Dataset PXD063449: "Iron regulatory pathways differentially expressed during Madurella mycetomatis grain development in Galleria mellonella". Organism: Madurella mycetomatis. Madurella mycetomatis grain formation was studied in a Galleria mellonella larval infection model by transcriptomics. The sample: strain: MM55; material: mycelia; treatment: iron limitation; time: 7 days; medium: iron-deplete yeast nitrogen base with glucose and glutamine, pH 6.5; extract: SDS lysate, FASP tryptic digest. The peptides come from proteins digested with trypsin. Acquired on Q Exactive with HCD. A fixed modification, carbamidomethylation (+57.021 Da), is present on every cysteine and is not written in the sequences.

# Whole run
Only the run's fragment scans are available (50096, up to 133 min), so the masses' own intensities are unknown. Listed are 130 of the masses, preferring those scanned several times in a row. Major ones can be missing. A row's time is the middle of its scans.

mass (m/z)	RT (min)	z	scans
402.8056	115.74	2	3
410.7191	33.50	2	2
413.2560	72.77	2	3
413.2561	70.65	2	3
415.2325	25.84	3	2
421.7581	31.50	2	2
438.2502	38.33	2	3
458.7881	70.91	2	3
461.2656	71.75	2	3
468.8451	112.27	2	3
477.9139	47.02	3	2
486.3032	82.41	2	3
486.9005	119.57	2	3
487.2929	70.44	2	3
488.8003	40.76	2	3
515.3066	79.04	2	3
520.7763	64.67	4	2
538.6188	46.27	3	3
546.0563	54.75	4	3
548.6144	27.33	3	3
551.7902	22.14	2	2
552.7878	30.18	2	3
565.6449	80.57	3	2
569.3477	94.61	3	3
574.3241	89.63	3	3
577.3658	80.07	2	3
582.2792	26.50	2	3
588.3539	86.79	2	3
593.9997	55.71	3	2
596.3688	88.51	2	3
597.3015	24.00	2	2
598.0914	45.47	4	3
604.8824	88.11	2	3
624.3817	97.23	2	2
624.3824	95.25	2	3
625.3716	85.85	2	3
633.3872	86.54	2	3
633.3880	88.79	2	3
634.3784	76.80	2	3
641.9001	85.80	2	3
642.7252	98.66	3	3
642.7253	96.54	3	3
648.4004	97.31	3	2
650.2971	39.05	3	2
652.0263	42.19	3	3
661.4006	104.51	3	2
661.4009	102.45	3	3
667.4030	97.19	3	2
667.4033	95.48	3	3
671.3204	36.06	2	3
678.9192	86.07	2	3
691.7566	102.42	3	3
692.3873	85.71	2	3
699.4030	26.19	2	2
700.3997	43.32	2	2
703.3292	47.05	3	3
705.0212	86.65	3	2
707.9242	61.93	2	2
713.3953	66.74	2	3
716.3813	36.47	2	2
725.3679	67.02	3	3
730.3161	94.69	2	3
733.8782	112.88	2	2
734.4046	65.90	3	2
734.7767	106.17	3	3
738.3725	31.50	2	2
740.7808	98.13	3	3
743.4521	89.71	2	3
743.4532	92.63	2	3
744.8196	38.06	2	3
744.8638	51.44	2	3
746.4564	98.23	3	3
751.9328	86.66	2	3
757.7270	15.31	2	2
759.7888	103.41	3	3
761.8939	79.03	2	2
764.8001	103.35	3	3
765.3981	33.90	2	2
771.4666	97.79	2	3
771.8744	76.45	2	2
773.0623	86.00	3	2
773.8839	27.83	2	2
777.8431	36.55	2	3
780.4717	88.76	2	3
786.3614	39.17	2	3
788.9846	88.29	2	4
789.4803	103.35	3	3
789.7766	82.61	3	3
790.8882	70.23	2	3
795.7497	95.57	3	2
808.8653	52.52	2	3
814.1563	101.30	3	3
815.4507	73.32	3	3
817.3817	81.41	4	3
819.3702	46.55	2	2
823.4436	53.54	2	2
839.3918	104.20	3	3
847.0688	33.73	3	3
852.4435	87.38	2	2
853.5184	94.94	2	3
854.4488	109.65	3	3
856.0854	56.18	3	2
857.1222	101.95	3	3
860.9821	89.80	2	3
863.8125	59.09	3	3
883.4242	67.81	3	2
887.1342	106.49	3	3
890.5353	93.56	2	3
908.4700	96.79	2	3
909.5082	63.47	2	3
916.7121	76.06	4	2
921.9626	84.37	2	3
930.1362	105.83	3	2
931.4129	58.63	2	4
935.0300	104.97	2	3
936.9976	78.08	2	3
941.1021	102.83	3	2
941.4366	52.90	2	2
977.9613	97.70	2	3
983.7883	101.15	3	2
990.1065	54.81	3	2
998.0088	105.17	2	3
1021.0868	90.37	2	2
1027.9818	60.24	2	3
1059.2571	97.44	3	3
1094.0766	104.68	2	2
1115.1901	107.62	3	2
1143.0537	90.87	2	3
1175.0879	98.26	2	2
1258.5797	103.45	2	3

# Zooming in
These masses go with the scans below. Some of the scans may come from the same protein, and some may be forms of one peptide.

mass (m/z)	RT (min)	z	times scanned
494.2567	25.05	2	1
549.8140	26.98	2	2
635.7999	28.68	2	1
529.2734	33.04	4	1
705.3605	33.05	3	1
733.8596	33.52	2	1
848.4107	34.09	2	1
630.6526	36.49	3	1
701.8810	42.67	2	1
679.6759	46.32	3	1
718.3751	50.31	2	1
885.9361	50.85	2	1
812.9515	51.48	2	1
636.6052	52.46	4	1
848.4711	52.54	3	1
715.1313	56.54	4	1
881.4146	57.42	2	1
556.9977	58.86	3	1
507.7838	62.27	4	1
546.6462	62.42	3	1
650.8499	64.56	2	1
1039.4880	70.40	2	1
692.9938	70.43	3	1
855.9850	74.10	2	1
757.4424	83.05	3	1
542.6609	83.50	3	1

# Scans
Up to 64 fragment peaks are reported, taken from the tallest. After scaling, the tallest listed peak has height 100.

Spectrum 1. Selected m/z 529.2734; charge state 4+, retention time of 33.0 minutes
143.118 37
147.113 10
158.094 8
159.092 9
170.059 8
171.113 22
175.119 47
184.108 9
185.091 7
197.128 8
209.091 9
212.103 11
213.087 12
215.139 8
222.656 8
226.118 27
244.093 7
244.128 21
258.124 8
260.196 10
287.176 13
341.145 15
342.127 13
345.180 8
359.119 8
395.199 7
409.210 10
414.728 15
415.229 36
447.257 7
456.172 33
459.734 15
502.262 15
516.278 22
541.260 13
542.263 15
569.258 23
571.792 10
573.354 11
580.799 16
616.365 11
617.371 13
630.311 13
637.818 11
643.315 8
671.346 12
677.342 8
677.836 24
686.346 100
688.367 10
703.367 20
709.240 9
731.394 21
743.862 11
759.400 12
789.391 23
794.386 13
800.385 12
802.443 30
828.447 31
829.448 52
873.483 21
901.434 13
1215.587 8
Proposed peptide: LGIDKTDPNELTEDEIRR, confident, 99%
From: C-1-tetrahydrofolate synthase, cytoplasmic (MMYC01_207538, A0A175VYW0)
Matched peaks: y11^2 686.35, y1 175.12, a2 143.12, int. DPNE 456.17, y11-17^2 677.84, y8^2 516.28, b2 171.11, int. DK 244.13, y9^2 580.80, int. PNE 341.15, y7^2 459.73, b10^2 542.26, y13^2 794.39, y4^2 287.18, y7-17 901.43, y6-17 800.39, int. DP 213.09, y5-17 671.35, y4 573.35, y10^2 637.82, y12^2 743.86, int. PN 212.10, y9-18^2 571.79, y5 688.37, y6^2 409.21, int. PN-28 184.11, int. DKT 345.18, y3^2 222.66, int. LT 215.14, int. LT-18 197.13, y1-17 158.09, y11-18^2 677.34, int. DP-28 185.09, int. NE 244.09
Probable co-eluting peptide: AGVPDENILK (2+), giving y1 147.11, y2 260.20, b6 569.26, y5 616.37, y6 731.39, y7 828.45

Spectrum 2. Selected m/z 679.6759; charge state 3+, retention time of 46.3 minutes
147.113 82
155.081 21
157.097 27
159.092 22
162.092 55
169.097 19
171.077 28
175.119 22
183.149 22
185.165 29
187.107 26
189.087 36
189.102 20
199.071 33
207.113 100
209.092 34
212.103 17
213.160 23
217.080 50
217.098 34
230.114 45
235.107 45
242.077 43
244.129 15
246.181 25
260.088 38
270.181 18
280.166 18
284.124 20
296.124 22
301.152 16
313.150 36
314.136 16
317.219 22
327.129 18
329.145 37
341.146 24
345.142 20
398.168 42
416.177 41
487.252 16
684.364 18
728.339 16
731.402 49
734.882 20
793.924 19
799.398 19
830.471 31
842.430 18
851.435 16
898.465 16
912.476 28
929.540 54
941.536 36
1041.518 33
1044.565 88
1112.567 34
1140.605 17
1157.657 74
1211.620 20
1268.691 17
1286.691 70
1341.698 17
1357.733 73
Proposed peptide: FSTDTQAEIDVVREEAVK, confident, 99%
From: C-1-tetrahydrofolate synthase, cytoplasmic (MMYC01_207538, A0A175VYW0)
Matched peaks: a2 207.11, y9 1044.57, y1 147.11, y10 1157.66, y12 1357.73, y11 1286.69, y8 929.54, int. TD 217.08, y6 731.40, b2 235.11, int. TQ 230.11, int. DTQA 416.18, int. QAE 329.15, int. ST 189.09, b2-18 217.10, int. TD-18 199.07, y7 830.47, int. ST-18 171.08, y2 246.18, y3 317.22, int. DTQ 345.14, y13-17^2 734.88, y14^2 793.92, y15-18^2 842.43, int. DTQ-18 327.13, int. TQ-18 212.10, y11-18 1268.69, int. TQA 301.15, y15^2 851.44

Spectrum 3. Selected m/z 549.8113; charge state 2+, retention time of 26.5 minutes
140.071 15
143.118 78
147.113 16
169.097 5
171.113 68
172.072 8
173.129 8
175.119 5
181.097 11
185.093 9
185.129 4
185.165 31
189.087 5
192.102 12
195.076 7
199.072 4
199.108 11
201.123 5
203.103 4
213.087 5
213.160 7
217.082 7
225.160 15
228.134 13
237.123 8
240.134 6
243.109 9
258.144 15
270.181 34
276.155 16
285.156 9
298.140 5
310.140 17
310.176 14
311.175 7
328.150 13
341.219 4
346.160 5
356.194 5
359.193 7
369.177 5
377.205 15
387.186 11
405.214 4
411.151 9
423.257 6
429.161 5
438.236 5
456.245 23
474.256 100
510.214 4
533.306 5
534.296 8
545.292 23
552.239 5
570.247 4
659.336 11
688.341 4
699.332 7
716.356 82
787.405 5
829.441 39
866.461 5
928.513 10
Proposed peptide: GIVIGNAPTEK, confident, 99%
From: C-1-tetrahydrofolate synthase, cytoplasmic (MMYC01_207538, A0A175VYW0)
Matched peaks: y4 474.26, y7 716.36, a2 143.12, b2 171.11, y8 829.44, b3 270.18, int. IV-28 185.17, y4-18 456.25, y5 545.29, int. PTE-18 310.14, y1 147.11, y2 276.16, y3 377.21, y2-18 258.14, int. PTE 328.15, y6 659.34, int. PT 199.11, int. PT-18 181.10, y9 928.51, int. GNA 243.11, int. IGN 285.16, int. GN 172.07, y7-17 699.33, int. IV 213.16, y3-18 359.19, int. IGNA 356.19, int. AP 169.10

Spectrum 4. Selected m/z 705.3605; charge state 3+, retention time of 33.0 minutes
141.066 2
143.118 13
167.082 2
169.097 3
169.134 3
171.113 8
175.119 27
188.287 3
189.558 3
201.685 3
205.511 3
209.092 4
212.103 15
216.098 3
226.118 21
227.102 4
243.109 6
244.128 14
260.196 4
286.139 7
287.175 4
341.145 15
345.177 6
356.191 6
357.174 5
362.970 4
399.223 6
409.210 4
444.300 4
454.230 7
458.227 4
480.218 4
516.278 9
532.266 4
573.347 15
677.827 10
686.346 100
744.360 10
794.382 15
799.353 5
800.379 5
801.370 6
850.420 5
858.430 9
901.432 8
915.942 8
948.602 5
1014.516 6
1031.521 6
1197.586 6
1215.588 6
The same neutral mass as scan 1, in a different charge state and at about the same time. The peaks in common include that scan's b2, y1, y4, y4^2, y6^2, y8^2, y11^2 and y13^2.
Proposed peptide: LGIDKTDPNELTEDEIRR, confident, 99%
From: C-1-tetrahydrofolate synthase, cytoplasmic (MMYC01_207538, A0A175VYW0)
Matched peaks: y11^2 686.35, y1 175.12, y13^2 794.38, y4 573.35, int. PNE 341.15, int. PN 212.10, int. DK 244.13, a2 143.12, y11-17^2 677.83, y8^2 516.28, y14^2 858.43, y7-17 901.43, b2 171.11, y15^2 915.94, int. PNEL 454.23, int. GID 286.14, y8-17 1014.52, b4 399.22, int. DKT 345.18, int. NEL 357.17, y4^2 287.18, y6^2 409.21, int. NELT 458.23, y3 444.30

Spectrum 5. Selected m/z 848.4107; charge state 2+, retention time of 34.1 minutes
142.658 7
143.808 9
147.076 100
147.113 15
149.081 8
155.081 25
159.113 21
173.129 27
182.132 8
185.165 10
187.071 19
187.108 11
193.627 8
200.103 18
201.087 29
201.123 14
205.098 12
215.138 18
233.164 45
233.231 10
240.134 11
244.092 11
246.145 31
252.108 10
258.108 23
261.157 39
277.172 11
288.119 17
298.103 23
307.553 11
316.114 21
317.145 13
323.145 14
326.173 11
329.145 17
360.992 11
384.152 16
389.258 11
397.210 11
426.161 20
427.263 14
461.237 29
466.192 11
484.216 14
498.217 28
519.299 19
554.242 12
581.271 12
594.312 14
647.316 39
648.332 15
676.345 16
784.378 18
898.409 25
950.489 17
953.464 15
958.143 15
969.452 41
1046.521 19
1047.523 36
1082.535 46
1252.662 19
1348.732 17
Proposed peptide: AGAEDAVLANHWAEGGK, confident, 99%
From: C-1-tetrahydrofolate synthase, cytoplasmic (MMYC01_207538, A0A175VYW0)
Matched peaks: y10 1082.54, y9 969.45, y3 261.16, y6 647.32, y5 461.24, y8 898.41, int. AED-18 298.10, int. GAE 258.11, int. AED 316.11, b5-18 426.16, y12 1252.66, b3 200.10, y7 784.38, b4 329.15, y1 147.11, int. ANH 323.15, int. EGG 244.09, y2-17 187.11

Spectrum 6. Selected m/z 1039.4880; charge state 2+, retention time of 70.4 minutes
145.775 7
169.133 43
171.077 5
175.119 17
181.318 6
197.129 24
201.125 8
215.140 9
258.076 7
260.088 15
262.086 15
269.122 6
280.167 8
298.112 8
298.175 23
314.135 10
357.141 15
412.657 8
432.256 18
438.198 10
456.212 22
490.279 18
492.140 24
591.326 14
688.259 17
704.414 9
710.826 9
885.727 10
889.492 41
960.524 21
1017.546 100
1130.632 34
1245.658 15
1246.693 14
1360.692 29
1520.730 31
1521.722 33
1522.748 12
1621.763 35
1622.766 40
Proposed peptide: SGDPVTCDDIGAGGALTALMR at M+1, confident, 99%
From: C-1-tetrahydrofolate synthase, cytoplasmic (MMYC01_207538, A0A175VYW0)
Matched peaks: y11 1017.55, int. PV-28 169.13, y9 889.49, y16 isotope 1622.77, y16 1621.76, y12 1130.63, y15 isotope 1521.72, y15 1520.73, y14 1360.69, int. TCDD 492.14, int. PV 197.13, int. PVT 298.18, b5 456.21, y10 960.52, y4 490.28, int. PVTCDD 688.26, y1 175.12, b3 260.09, b4 357.14, int. TC 262.09, y13 1245.66, y5 591.33, b5-18 438.20, int. LT 215.14, y6 704.41, int. VT 201.13, int. PVT-18 280.17

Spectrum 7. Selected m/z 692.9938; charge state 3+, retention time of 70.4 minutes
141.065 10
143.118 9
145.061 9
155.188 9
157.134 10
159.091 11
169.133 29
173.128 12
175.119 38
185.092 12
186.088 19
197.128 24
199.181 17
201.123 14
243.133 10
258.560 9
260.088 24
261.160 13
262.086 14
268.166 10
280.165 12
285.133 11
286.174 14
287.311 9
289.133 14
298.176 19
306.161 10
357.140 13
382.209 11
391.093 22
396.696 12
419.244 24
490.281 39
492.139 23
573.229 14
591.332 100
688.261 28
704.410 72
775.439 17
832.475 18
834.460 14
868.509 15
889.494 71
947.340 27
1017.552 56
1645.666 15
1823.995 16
Proposed peptide: SGDPVTCDDIGAGGALTALMR, confident, 99%
From: C-1-tetrahydrofolate synthase, cytoplasmic (MMYC01_207538, A0A175VYW0)
Matched peaks: y5 591.33, y6 704.41, y9 889.49, y11 1017.55, y4 490.28, y1 175.12, int. PV-28 169.13, int. PVTCDD 688.26, b9 947.34, int. PV 197.13, b3 260.09, y3 419.24, int. TCDD 492.14, int. CDD 391.09, int. PVT 298.18, int. GAG 186.09, y8 832.48, int. ALT 286.17, y2-17 289.13, int. TC 262.09, int. VT 201.12, b4 357.14, int. VT-28 173.13, int. PVT-18 280.17, y2 306.16, int. ALT-18 268.17, b2 145.06

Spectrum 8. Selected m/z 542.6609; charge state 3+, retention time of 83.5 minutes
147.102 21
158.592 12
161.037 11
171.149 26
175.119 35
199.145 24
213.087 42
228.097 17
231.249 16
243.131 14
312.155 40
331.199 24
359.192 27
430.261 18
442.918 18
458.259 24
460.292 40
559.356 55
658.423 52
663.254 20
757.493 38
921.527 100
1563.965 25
Proposed peptide: TSGLVPDVVVVVATIR at M+1, fairly confident, 90%
From: C-1-tetrahydrofolate synthase, cytoplasmic (MMYC01_207538, A0A175VYW0)
Matched peaks: y5 559.36, y6 658.42, int. PD 213.09, int. VPD 312.16, y4 460.29, y7 757.49, y1 175.12, b4 359.19, int. VV-28 171.15, a4 331.20, b5 458.26, int. VV 199.15, b3-18 228.10

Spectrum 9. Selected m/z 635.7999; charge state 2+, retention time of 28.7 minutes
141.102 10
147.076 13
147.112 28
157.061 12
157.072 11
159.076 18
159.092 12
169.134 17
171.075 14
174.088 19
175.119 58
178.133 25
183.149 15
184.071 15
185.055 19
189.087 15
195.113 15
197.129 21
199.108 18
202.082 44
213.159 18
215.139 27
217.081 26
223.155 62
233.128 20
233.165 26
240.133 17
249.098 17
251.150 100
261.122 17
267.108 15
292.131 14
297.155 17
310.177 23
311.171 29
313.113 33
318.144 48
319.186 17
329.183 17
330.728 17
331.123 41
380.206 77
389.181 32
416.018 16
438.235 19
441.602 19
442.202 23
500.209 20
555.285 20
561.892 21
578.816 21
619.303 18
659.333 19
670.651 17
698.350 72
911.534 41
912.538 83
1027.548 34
Proposed peptide: NSELEPYGAYK, confident, 99%
From: C-1-tetrahydrofolate synthase, cytoplasmic (MMYC01_207538, A0A175VYW0)
Matched peaks: y6 698.35, int. PYG 318.14, b2 202.08, b3 331.12, b3-18 313.11, int. PYGA 389.18, y1 147.11, y2 310.18, a2 174.09, b2-17 185.06, y4 438.24, b2-18 184.07, int. YGA 292.13

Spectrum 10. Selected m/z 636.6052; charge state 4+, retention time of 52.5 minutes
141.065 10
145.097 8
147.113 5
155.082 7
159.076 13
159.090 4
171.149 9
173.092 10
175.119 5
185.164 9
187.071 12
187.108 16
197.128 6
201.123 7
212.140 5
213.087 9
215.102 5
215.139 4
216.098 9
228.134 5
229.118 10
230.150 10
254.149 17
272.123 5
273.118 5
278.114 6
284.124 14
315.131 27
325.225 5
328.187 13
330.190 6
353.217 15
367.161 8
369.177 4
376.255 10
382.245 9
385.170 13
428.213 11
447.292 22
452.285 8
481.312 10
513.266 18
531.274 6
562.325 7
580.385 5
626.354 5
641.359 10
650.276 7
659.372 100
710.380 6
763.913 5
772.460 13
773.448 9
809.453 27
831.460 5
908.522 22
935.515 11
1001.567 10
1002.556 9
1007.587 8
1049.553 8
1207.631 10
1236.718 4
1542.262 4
Proposed peptide: GEQLKPGVVVIDVGTNYIPDATKK at M+2, confident, 99%
From: C-1-tetrahydrofolate synthase, cytoplasmic (MMYC01_207538, A0A175VYW0)
Matched peaks: y6 659.37, b8 809.45, b3 315.13, b9 908.52, y4 447.29, int. PDATK 513.27, int. PGV 254.15, int. DV-28 187.11, int. PGVV 353.22, int. PDA 284.12, int. VID 328.19, y7 772.46, int. PDAT 385.17, a2 159.08, b2 187.07, b4 428.21, y8 935.52, int. AT 173.09, y6-18 641.36, y11 1207.63, y3 376.26, int. TK 230.15, int. ID 229.12, int. KPGV 382.25, int. TN 216.10, int. PD 213.09, int. PGVVV 452.29, y9 1049.55, int. AT-28 145.10, b10 1007.59, y5 562.33, int. ID-28 201.12, int. PG 155.08, int. NY 278.11, y6^2 330.19, b7 710.38, int. TK-18 212.14, int. DV 215.10, int. GTN 273.12, y1 147.11, int. DVG 272.12

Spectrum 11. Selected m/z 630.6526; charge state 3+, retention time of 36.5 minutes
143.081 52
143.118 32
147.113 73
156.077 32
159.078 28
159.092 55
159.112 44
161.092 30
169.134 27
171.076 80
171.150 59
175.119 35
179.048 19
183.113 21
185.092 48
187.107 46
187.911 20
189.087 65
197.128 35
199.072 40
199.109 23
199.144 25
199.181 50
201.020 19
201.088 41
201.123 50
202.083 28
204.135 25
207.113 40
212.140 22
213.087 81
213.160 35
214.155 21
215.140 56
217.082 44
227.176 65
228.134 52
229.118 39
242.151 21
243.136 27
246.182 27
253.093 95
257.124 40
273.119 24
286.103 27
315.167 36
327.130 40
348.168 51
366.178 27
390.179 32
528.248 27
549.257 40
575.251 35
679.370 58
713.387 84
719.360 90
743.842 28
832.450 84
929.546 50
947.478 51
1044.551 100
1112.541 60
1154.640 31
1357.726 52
Compared with scan 2, this peptide measures about 147.07 Da lighter. Recurring here: that scan's y1, y2, y8 and y12.
Proposed peptide: STDTQAEIDVVREEAVK, fairly confident, 85% or something else, doubtful, 15%
From: C-1-tetrahydrofolate synthase, cytoplasmic (MMYC01_207538, A0A175VYW0)
Matched peaks: y6-18 713.39, b2-18 171.08, y1 147.11, b2 189.09, y12^2 679.37, y12 1357.73, y8 929.55, y3^2 159.11, a2 161.09, y2 246.18, b3-18 286.10

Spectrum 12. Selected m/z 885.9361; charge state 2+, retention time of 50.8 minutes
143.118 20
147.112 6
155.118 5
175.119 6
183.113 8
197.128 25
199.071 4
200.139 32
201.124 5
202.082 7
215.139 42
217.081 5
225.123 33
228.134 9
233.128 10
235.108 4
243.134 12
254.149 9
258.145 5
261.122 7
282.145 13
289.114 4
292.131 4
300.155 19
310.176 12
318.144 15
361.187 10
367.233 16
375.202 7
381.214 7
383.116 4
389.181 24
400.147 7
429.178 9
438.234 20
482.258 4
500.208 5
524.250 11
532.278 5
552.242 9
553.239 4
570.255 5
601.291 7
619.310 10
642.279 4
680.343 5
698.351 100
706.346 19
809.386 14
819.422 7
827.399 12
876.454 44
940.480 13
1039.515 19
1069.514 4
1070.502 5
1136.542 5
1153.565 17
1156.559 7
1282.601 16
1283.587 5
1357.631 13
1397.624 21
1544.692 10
Proposed peptide: EIGISNSELEPYGAYK at M+1, confident, 99%
From: C-1-tetrahydrofolate synthase, cytoplasmic (MMYC01_207538, A0A175VYW0)
Matched peaks: y6 698.35, a2 215.14, b2-18 225.12, int. PYGA 389.18, y4 438.23, b3 300.16, int. PYG 318.14, y7-18 809.39, b3-18 282.15, y12 1357.63, y8 940.48, y2 310.18, b2 243.13, y7 827.40, int. PY-28 233.13, int. PYGAY 552.24, int. IS-18 183.11, int. PY 261.12, y5 601.29, y10 1156.56, y3 381.21, int. SN 202.08, y1 147.11, int. SE 217.08, int. GIS 258.15, int. IS 201.12, int. YGA 292.13, int. SNS 289.11, y9 1069.51, int. AY 235.11, b5-18 482.26, int. SE-18 199.07

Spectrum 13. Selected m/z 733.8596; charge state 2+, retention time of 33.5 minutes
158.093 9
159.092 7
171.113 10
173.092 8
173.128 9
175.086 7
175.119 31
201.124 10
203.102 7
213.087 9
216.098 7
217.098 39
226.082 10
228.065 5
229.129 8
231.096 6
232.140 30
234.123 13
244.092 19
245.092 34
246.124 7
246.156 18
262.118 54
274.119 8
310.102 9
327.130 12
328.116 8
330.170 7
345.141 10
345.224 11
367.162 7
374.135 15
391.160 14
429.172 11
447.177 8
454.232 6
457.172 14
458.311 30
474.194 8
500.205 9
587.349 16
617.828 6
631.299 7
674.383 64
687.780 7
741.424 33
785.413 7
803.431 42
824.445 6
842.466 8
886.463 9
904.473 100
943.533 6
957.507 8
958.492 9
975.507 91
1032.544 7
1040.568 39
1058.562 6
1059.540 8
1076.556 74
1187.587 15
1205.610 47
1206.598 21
Proposed peptide: FNETATESELVAR, confident, 99%
From: C-1-tetrahydrofolate synthase, cytoplasmic (MMYC01_207538, A0A175VYW0)
Matched peaks: y8 904.47, y9 975.51, y10 1076.56, y6 674.38, b2 262.12, y11 1205.61, y7 803.43, b2-17 245.09, y1 175.12, y4 458.31, int. NE 244.09, y2 246.16, y5 587.35, b3-17 374.14, y11-18 1187.59, b3 391.16, a2 234.12, int. NET-18 327.13, y3 345.22, int. NET 345.14, int. NE-18 226.08, int. VA 171.11, y1-17 158.09, y8-18 886.46, y9-17 958.49, int. ET-18 213.09, y10-17 1059.54, y9-18 957.51, y2-17 229.13, int. TA 173.09, b4-18 474.19, int. NE-28 216.10, int. ET-28 203.10, y7-18 785.41, int. ET 231.10

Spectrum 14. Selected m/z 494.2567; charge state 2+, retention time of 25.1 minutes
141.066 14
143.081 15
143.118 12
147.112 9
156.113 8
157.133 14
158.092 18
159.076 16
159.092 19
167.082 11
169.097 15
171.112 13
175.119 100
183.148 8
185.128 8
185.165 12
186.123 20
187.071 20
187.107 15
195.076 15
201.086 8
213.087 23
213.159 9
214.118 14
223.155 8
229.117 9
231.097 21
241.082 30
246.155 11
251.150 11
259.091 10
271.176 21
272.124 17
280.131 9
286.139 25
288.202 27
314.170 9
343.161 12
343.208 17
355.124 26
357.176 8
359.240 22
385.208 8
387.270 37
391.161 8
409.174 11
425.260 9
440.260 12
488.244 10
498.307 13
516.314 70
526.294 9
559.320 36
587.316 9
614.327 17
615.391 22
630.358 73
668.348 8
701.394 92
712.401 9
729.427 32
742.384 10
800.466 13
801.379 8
Proposed peptide: EENVEVLR, fairly confident, 95%
From: C-1-tetrahydrofolate synthase, cytoplasmic (MMYC01_207538, A0A175VYW0)
Matched peaks: y1 175.12, y4 516.31, y3 387.27, y6 729.43, b2-18 241.08, y2 288.20, b3-18 355.12, y5 615.39, a2 231.10, y2-17 271.18, y1-17 158.09, y4-18 498.31, int. ENV 343.16, b2 259.09, y6-17 712.40

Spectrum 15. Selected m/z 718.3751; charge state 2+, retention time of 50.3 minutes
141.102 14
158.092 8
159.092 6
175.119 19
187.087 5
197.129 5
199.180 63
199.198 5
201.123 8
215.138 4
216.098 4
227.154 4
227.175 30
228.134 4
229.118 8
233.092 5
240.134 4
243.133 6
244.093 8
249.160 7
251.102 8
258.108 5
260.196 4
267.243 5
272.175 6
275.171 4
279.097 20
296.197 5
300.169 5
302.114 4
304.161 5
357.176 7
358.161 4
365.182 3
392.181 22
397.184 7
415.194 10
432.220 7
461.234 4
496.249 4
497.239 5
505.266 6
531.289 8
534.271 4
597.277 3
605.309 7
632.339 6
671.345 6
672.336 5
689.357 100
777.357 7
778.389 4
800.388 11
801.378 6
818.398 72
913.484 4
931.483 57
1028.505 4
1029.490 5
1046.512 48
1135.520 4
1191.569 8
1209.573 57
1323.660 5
Proposed peptide: LLYDLEGTVQER, confident, 99%
From: C-1-tetrahydrofolate synthase, cytoplasmic (MMYC01_207538, A0A175VYW0)
Matched peaks: y6 689.36, y7 818.40, a2 199.18, y10 1209.57, y8 931.48, y9 1046.51, b2 227.18, int. LYD 392.18, int. YD 279.10, y1 175.12, y7-18 800.39, y3-17 415.19, y10-18 1191.57, int. YD-28 251.10, int. DL 229.12, int. TV 201.12, y1-17 158.09, y4 531.29, y3 432.22, int. VQE 357.18, int. LE 243.13, y6-18 671.35, b4 505.27, y5 632.34, y7-17 801.38, y2 304.16, y6-17 672.34, int. QE 258.11, y9-17 1029.49, y9-18 1028.51, int. VQ 228.13, int. DLE 358.16, int. LE-28 215.14

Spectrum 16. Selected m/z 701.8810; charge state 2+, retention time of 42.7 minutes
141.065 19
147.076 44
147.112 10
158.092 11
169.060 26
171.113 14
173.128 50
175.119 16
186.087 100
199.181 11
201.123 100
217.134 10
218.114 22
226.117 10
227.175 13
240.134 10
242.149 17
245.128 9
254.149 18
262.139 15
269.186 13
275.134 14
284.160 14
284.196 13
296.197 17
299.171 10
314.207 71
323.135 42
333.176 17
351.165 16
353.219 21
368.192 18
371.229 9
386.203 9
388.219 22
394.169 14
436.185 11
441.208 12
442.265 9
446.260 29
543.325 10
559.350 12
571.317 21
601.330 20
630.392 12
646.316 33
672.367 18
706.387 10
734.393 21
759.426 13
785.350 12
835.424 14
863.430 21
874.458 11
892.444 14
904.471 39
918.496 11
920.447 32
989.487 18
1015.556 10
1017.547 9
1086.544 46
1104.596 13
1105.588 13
Proposed peptide: ANISIGNSSILADK, confident, 99%
From: C-1-tetrahydrofolate synthase, cytoplasmic (MMYC01_207538, A0A175VYW0)
Matched peaks: b2 186.09, int. ISI 314.21, y9 904.47, y4 446.26, b2-17 169.06, b4-18 368.19, y3 333.18, int. ISI-18 296.20, y2 262.14, y11 1104.60, y5 559.35, a2 158.09, b3 299.17, y1 147.11, int. ISIG 371.23, b4 386.20, y10 1017.55

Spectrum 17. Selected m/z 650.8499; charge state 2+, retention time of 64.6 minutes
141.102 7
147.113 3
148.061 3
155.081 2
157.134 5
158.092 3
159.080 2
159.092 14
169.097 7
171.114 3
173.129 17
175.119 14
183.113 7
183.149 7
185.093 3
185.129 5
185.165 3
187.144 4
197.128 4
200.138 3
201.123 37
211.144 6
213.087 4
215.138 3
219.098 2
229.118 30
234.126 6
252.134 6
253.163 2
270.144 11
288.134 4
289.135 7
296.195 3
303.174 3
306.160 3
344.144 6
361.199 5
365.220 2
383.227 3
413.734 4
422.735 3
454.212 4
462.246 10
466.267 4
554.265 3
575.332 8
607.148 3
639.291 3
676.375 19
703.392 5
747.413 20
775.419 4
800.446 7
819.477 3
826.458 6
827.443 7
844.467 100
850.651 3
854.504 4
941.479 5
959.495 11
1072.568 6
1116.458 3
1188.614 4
Proposed peptide: LDIDPATITWR, confident, 99%
From: C-1-tetrahydrofolate synthase, cytoplasmic (MMYC01_207538, A0A175VYW0)
Matched peaks: y7 844.47, a2 201.12, b2 229.12, y6 747.41, y5 676.38, W immonium 159.09, y1 175.12, y8 959.50, int. PAT 270.14, y3 462.25, y4 575.33, y7-17 827.44, int. PA 169.10, int. PA-28 141.10, y9 1072.57, int. DID 344.14, int. PAT-18 252.13, y7-18 826.46, y2 361.20, y8-18 941.48, int. TW 288.13, int. TI-18 197.13, y7-18^2 413.73, int. DP 213.09, int. TI-28 187.14, int. DP-28 185.09, y7^2 422.74, int. TI 215.14, y1-17 158.09, int. PATI 383.23

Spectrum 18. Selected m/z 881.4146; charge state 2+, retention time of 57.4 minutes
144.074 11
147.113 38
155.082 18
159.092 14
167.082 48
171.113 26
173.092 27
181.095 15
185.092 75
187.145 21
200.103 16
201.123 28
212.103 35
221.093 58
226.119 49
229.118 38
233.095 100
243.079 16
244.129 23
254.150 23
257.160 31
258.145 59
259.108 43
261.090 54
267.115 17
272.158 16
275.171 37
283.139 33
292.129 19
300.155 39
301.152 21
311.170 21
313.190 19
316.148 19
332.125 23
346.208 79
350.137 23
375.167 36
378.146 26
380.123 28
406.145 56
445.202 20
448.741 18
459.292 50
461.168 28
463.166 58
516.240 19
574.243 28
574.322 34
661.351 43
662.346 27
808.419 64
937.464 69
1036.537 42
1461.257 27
Proposed peptide: EMYGATAVEFSDLAQK at M+2, confident, 99%
From: C-1-tetrahydrofolate synthase, cytoplasmic (MMYC01_207538, A0A175VYW0)
Matched peaks: a2 233.10, y3 346.21, y8 937.46, y7 808.42, y2-17 258.15, int. YG 221.09, b4-18 463.17, b3-18 406.15, b2 261.09, y4 459.29, int. ATA-18 226.12, y6 661.35, y9 1036.54, int. AVE 300.16, int. VE 229.12, y1 147.11, y2 275.17, y5 574.32, y2-18 257.16, int. VE-28 201.12, int. AT 173.09, int. AV 171.11, int. TAV-18 254.15, int. ATA 244.13, int. FSD 350.14, int. FSD-18 332.13, int. GATA 301.15, int. LAQ 313.19, int. SDL 316.15, int. YGA 292.13, int. AT-18 155.08, int. TAV 272.16, int. AQ 200.10, b2-18 243.08

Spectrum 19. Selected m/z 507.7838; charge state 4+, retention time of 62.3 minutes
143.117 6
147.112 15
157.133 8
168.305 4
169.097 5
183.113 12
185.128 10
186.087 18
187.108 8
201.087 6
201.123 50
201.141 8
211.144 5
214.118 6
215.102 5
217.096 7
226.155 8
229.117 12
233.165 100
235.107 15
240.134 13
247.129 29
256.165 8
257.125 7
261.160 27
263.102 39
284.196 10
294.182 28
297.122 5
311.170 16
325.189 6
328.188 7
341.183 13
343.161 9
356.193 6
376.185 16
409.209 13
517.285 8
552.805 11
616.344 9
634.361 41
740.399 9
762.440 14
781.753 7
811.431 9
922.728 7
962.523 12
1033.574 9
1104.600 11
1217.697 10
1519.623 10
Proposed peptide: GAVDLANAVIAAAEKPKDFK, confident, 99%
From: C-1-tetrahydrofolate synthase, cytoplasmic (MMYC01_207538, A0A175VYW0)
Matched peaks: y5 634.36, y2 294.18, y1 147.11, y6 762.44, int. PKD 341.18, y3 409.21, y8 962.52, y10 1104.60, y10^2 552.81, int. AVI 284.20, y11 1217.70, y5-18 616.34, b9 811.43, y9 1033.57, b4 343.16, y9^2 517.29, int. IAA 256.17, int. ANA 257.13, int. VDL 328.19, int. AAA 214.12, int. ANAV 356.19

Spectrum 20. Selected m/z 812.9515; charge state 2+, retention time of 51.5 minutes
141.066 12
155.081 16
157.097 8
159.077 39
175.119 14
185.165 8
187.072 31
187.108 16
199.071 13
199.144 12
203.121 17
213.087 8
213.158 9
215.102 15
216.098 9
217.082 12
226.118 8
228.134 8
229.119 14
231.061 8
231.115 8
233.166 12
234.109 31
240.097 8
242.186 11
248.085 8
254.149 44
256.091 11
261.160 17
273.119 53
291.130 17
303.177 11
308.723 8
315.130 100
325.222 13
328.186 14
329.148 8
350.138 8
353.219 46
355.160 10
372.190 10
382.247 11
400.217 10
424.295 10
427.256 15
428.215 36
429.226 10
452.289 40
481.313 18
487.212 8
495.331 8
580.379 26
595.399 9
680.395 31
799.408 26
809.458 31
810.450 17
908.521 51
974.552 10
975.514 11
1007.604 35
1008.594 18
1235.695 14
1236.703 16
Proposed peptide: GEQLKPGVVVIDVGTN, confident, 99%
From: C-1-tetrahydrofolate synthase, cytoplasmic (MMYC01_207538, A0A175VYW0)
Matched peaks: b3 315.13, y3-18 273.12, b9 908.52, int. PGVV 353.22, int. PGV 254.15, int. PGVVV 452.29, a2 159.08, b4 428.22, b2 187.07, y2 234.11, b8 809.46, y3 291.13, b12 isotope 1236.70, int. PG 155.08, int. DV-28 187.11, int. VVID 427.26, int. DV 215.10, int. ID 229.12, int. VID 328.19, b12 1235.70, y2-17 217.08, int. VV 199.14, int. KPGV 382.25, int. LK 242.19, y4-18 372.19, a4 400.22, y2-18 216.10, int. VI 213.16, int. GV 157.10, y5-18 487.21, int. VI-28 185.17

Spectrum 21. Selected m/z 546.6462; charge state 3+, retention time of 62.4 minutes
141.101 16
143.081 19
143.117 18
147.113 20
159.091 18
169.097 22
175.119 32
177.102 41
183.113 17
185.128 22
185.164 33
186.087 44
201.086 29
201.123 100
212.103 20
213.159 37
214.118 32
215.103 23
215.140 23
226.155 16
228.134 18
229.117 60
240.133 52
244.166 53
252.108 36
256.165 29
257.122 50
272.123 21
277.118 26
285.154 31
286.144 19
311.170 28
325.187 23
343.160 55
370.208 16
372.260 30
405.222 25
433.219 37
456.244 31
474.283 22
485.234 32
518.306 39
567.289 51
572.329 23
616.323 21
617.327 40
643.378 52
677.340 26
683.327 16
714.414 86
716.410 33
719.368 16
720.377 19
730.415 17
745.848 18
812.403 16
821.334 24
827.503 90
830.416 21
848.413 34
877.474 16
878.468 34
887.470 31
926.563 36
Compared with scan 19, the neutral mass is about 390.19 Da lighter. The peaks in common include scan 19's b4 and y1. Shifted by that mass: that scan's y5 to 244.17 (y2 here), y6 to 372.26 (y3 here), y9 to 643.38 (y6 here), y10 to 714.41 (y7 here), y11 to 827.50 (y8 here).
Proposed peptide: GAVDLANAVIAAAEKPK, confident, 99%
From: C-1-tetrahydrofolate synthase, cytoplasmic (MMYC01_207538, A0A175VYW0)
Matched peaks: y8 827.50, y7 714.41, b4 343.16, y2 244.17, y6 643.38, y9 926.56, int. AAA 214.12, int. NAV 285.15, b5 456.24, y3 372.26, int. IAA 256.17, int. AAE 272.12, y1 147.11, b3 228.13, int. LANA 370.21, y2-18 226.16

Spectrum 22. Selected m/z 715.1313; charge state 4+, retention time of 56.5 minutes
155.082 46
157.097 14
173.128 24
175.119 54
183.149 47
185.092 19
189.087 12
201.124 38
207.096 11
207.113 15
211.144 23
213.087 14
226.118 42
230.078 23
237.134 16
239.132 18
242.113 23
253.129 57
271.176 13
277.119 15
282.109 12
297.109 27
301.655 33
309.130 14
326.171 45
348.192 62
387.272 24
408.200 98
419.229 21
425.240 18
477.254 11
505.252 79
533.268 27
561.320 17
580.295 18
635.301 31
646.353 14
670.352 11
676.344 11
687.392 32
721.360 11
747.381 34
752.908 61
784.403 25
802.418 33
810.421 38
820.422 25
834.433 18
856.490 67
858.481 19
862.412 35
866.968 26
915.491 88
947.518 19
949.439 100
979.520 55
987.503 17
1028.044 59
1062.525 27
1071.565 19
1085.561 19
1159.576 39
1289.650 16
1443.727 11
Proposed peptide: VHGGGPPISPGAPLDVVYREENVEVLR at M+1, confident, 99%
From: C-1-tetrahydrofolate synthase, cytoplasmic (MMYC01_207538, A0A175VYW0)
Matched peaks: b5 408.20, y15^2 915.49, b6 505.25, y12^2 752.91, y18^2 1028.04, b6^2 253.13, y17^2 979.52, y1 175.12, int. PI-28 183.15, int. GP 155.08, int. PLD 326.17, int. PGA 226.12, int. IS 201.12, y13^2 810.42, b7^2 301.66, b9 802.42, y14^2 866.97, b9-18 784.40, y3 387.27, int. IS-28 173.13, int. PI 211.14, int. SPG 242.11, y19^2 1071.57, int. SP 185.09, int. PLDV 425.24, y8 987.50, y10-17 1289.65, b2 237.13, int. HGGG 309.13, int. SP-28 157.10, y2-17 271.18, a6 477.25

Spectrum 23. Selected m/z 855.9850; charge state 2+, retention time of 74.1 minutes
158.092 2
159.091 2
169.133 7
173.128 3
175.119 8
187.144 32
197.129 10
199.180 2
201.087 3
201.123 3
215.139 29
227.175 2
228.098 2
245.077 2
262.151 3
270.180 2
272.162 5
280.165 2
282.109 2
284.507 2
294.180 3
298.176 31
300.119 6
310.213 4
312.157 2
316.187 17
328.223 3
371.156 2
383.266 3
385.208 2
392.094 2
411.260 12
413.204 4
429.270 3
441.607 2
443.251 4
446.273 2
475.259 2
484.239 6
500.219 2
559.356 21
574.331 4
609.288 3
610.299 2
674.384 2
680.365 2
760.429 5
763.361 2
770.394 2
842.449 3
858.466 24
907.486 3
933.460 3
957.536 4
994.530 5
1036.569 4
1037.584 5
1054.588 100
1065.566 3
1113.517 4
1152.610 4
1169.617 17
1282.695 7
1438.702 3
Proposed peptide: TLTLLDPVPSDIAISR, confident, 99%
From: C-1-tetrahydrofolate synthase, cytoplasmic (MMYC01_207538, A0A175VYW0)
Matched peaks: y10 1054.59, a2 187.14, b3-18 298.18, b2 215.14, y8 858.47, y5 559.36, b3 316.19, y11 1169.62, b4-18 411.26, b2-18 197.13, y1 175.12, y12 1282.70, int. PSD 300.12, int. PSDIA 484.24, b10 1037.58, int. AIS 272.16, int. PSDI 413.20, int. TLLD 443.25, y10-18 1036.57, b11 1152.61, int. LTL-18 310.21, y9 957.54, int. LTL 328.22, int. IS-28 173.13, y2 262.15, int. PVP 294.18, int. IS 201.12, b4 429.27, int. LL 227.18, int. LL-28 199.18, y4 446.27, y6 674.38, y1-17 158.09, int. DPV 312.16, int. PSD-18 282.11

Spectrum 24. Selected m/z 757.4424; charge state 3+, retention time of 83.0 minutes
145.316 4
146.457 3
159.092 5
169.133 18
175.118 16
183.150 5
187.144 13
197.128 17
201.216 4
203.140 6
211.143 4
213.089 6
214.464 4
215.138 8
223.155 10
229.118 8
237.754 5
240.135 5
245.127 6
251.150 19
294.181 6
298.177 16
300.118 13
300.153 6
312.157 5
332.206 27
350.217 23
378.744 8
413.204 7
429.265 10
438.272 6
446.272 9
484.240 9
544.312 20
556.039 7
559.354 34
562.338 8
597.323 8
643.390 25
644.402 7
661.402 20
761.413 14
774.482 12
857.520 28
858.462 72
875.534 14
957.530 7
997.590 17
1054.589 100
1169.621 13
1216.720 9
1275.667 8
Against scan 23, this peptide measures about 559.35 Da heavier. Recurring here: that scan's y1, y4, y5, y8, y9, y10 and y11. Moved by the same mass: scan 23's b2 to 774.48 (b7 here), b3 to 875.53 (b8 here).
Proposed peptide: HIVPLTLTLLDPVPSDIAISR, confident, 99%
From: C-1-tetrahydrofolate synthase, cytoplasmic (MMYC01_207538, A0A175VYW0)
Matched peaks: y10 1054.59, y8 858.46, y5 559.35, b8-18 857.52, b3-18 332.21, b6-18 643.39, b3 350.22, b6 661.40, b2 251.15, int. VP-28 169.13, int. VP 197.13, y1 175.12, y7 761.41, b8 875.53, y11 1169.62, int. PSD 300.12, int. LT-28 187.14, b7 774.48, a2 223.16, b4-18 429.27, b11 1216.72, y4 446.27, int. PSDIA 484.24, int. PSDIAI 597.32, b7-18^2 378.74, int. LT 215.14, int. LD 229.12, int. PSDI 413.20, y9 957.53, int. DP 213.09, int. PVP 294.18, y2-17 245.13, b8^2 438.27, int. DIA 300.15, int. DPV 312.16, int. PL-28 183.15, int. PL 211.14

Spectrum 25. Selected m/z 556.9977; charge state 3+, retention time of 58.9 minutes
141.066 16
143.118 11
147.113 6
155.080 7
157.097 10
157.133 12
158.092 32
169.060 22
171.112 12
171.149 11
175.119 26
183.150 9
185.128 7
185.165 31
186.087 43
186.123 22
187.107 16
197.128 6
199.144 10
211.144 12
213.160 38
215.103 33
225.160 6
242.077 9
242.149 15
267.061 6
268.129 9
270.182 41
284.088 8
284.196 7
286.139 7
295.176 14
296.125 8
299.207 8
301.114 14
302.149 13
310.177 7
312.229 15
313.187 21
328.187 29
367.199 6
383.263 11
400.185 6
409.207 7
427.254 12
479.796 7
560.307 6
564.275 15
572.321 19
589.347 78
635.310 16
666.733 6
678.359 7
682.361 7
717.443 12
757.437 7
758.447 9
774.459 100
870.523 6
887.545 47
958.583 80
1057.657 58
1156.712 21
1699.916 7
Proposed peptide: NADVLVVAIGKPGFIR, confident, 99%
From: C-1-tetrahydrofolate synthase, cytoplasmic (MMYC01_207538, A0A175VYW0)
Matched peaks: y7 774.46, y9 958.58, y5 589.35, y10 1057.66, y8 887.55, b2 186.09, int. VVA 270.18, int. VL 213.16, int. DV 215.10, a2 158.09, int. VL-28 185.17, int. DVL 328.19, y1 175.12, int. GK 186.12, b2-17 169.06, y11 1156.71, y5-17 572.32, int. DV-28 187.11, int. VLV 312.23, int. AIG 242.15, b3 301.11, y5^2 295.18, int. PGF 302.15, int. AI-28 157.13, int. VA 171.11, y6 717.44, int. DVLV 427.25, int. LVVA 383.26, int. VA-28 143.12, int. VV-28 171.15, int. VV 199.14, b3-17 284.09, int. IGK 299.21, int. PG 155.08, y9^2 479.80, int. VAI 284.20, int. ADV 286.14, int. AI 185.13, y7-17 757.44, y8-17 870.52, b4 400.19

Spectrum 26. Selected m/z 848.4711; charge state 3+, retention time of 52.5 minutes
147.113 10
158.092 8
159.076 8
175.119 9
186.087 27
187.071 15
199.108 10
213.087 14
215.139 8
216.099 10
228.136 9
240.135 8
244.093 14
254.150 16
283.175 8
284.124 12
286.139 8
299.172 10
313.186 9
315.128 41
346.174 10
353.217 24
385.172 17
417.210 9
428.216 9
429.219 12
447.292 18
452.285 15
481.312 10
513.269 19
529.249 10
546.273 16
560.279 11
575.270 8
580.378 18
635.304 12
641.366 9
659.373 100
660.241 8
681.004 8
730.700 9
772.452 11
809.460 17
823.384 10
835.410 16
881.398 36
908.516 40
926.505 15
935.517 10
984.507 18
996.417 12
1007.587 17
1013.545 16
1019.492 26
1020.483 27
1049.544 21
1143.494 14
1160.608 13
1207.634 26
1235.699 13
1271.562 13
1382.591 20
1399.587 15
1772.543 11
Proposed peptide: GEQLKPGVVVIDVGTNYIPDATKK at M+2, confident, 99%
From: C-1-tetrahydrofolate synthase, cytoplasmic (MMYC01_207538, A0A175VYW0)
Matched peaks: y6 659.37, b3 315.13, b9 908.52, y11 1207.63, int. PGVV 353.22, int. PDATK 513.27, y4 447.29, int. PDAT 385.17, b10 1007.59, b8 809.46, int. PGV 254.15, int. PGVVV 452.29, b2 187.07, b12 1235.70, int. PDA 284.12, y7 772.45, y8 935.52, y1 147.11, y6-18 641.37, b4 428.22, int. KPG 283.18, a2 159.08

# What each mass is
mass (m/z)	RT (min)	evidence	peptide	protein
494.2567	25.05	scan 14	EENVEVLR	C-1-tetrahydrofolate synthase, cytoplasmic (A0A175VYW0)
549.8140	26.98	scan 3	GIVIGNAPTEK	C-1-tetrahydrofolate synthase, cytoplasmic (A0A175VYW0)
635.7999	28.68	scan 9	NSELEPYGAYK	C-1-tetrahydrofolate synthase, cytoplasmic (A0A175VYW0)
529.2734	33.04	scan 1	LGIDKTDPNELTEDEIRR	C-1-tetrahydrofolate synthase, cytoplasmic (A0A175VYW0)
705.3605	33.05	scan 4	LGIDKTDPNELTEDEIRR	C-1-tetrahydrofolate synthase, cytoplasmic (A0A175VYW0)
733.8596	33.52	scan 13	FNETATESELVAR	C-1-tetrahydrofolate synthase, cytoplasmic (A0A175VYW0)
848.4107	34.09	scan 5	AGAEDAVLANHWAEGGK	C-1-tetrahydrofolate synthase, cytoplasmic (A0A175VYW0)
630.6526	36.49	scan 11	STDTQAEIDVVREEAVK	C-1-tetrahydrofolate synthase, cytoplasmic (A0A175VYW0)
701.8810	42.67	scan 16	ANISIGNSSILADK	C-1-tetrahydrofolate synthase, cytoplasmic (A0A175VYW0)
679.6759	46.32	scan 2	FSTDTQAEIDVVREEAVK	C-1-tetrahydrofolate synthase, cytoplasmic (A0A175VYW0)
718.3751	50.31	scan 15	LLYDLEGTVQER	C-1-tetrahydrofolate synthase, cytoplasmic (A0A175VYW0)
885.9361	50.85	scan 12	EIGISNSELEPYGAYK at M+1	C-1-tetrahydrofolate synthase, cytoplasmic (A0A175VYW0)
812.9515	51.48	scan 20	GEQLKPGVVVIDVGTN	C-1-tetrahydrofolate synthase, cytoplasmic (A0A175VYW0)
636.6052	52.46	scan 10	GEQLKPGVVVIDVGTNYIPDATKK at M+2	C-1-tetrahydrofolate synthase, cytoplasmic (A0A175VYW0)
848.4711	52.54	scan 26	GEQLKPGVVVIDVGTNYIPDATKK at M+2	C-1-tetrahydrofolate synthase, cytoplasmic (A0A175VYW0)
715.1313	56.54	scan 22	VHGGGPPISPGAPLDVVYREENVEVLR at M+1	C-1-tetrahydrofolate synthase, cytoplasmic (A0A175VYW0)
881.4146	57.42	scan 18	EMYGATAVEFSDLAQK at M+2	C-1-tetrahydrofolate synthase, cytoplasmic (A0A175VYW0)
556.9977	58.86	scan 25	NADVLVVAIGKPGFIR	C-1-tetrahydrofolate synthase, cytoplasmic (A0A175VYW0)
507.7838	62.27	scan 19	GAVDLANAVIAAAEKPKDFK	C-1-tetrahydrofolate synthase, cytoplasmic (A0A175VYW0)
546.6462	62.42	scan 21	GAVDLANAVIAAAEKPK	C-1-tetrahydrofolate synthase, cytoplasmic (A0A175VYW0)
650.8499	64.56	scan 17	LDIDPATITWR	C-1-tetrahydrofolate synthase, cytoplasmic (A0A175VYW0)
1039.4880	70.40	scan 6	SGDPVTCDDIGAGGALTALMR at M+1	C-1-tetrahydrofolate synthase, cytoplasmic (A0A175VYW0)
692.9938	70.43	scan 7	SGDPVTCDDIGAGGALTALMR	C-1-tetrahydrofolate synthase, cytoplasmic (A0A175VYW0)
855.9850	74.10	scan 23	TLTLLDPVPSDIAISR	C-1-tetrahydrofolate synthase, cytoplasmic (A0A175VYW0)
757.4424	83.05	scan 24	HIVPLTLTLLDPVPSDIAISR	C-1-tetrahydrofolate synthase, cytoplasmic (A0A175VYW0)
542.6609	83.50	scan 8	TSGLVPDVVVVVATIR at M+1	C-1-tetrahydrofolate synthase, cytoplasmic (A0A175VYW0)

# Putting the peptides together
- Scans 1, 2, 3, 4, 5, 6, 7, 8, 9, 10, 11, 12, 13, 14, 15, 16, 17, 18, 19, 20, 21, 22, 23, 24, 25 and 26: 23 peptides of C-1-tetrahydrofolate synthase, cytoplasmic (MMYC01_207538, A0A175VYW0). These scans cover residues 71-83, 205-244, 299-319, 332-347, 495-512, 516-526, 538-548, 591-611, 635-648, 691-706, 710-736, 763-829 and 836-851 of its 939 residues.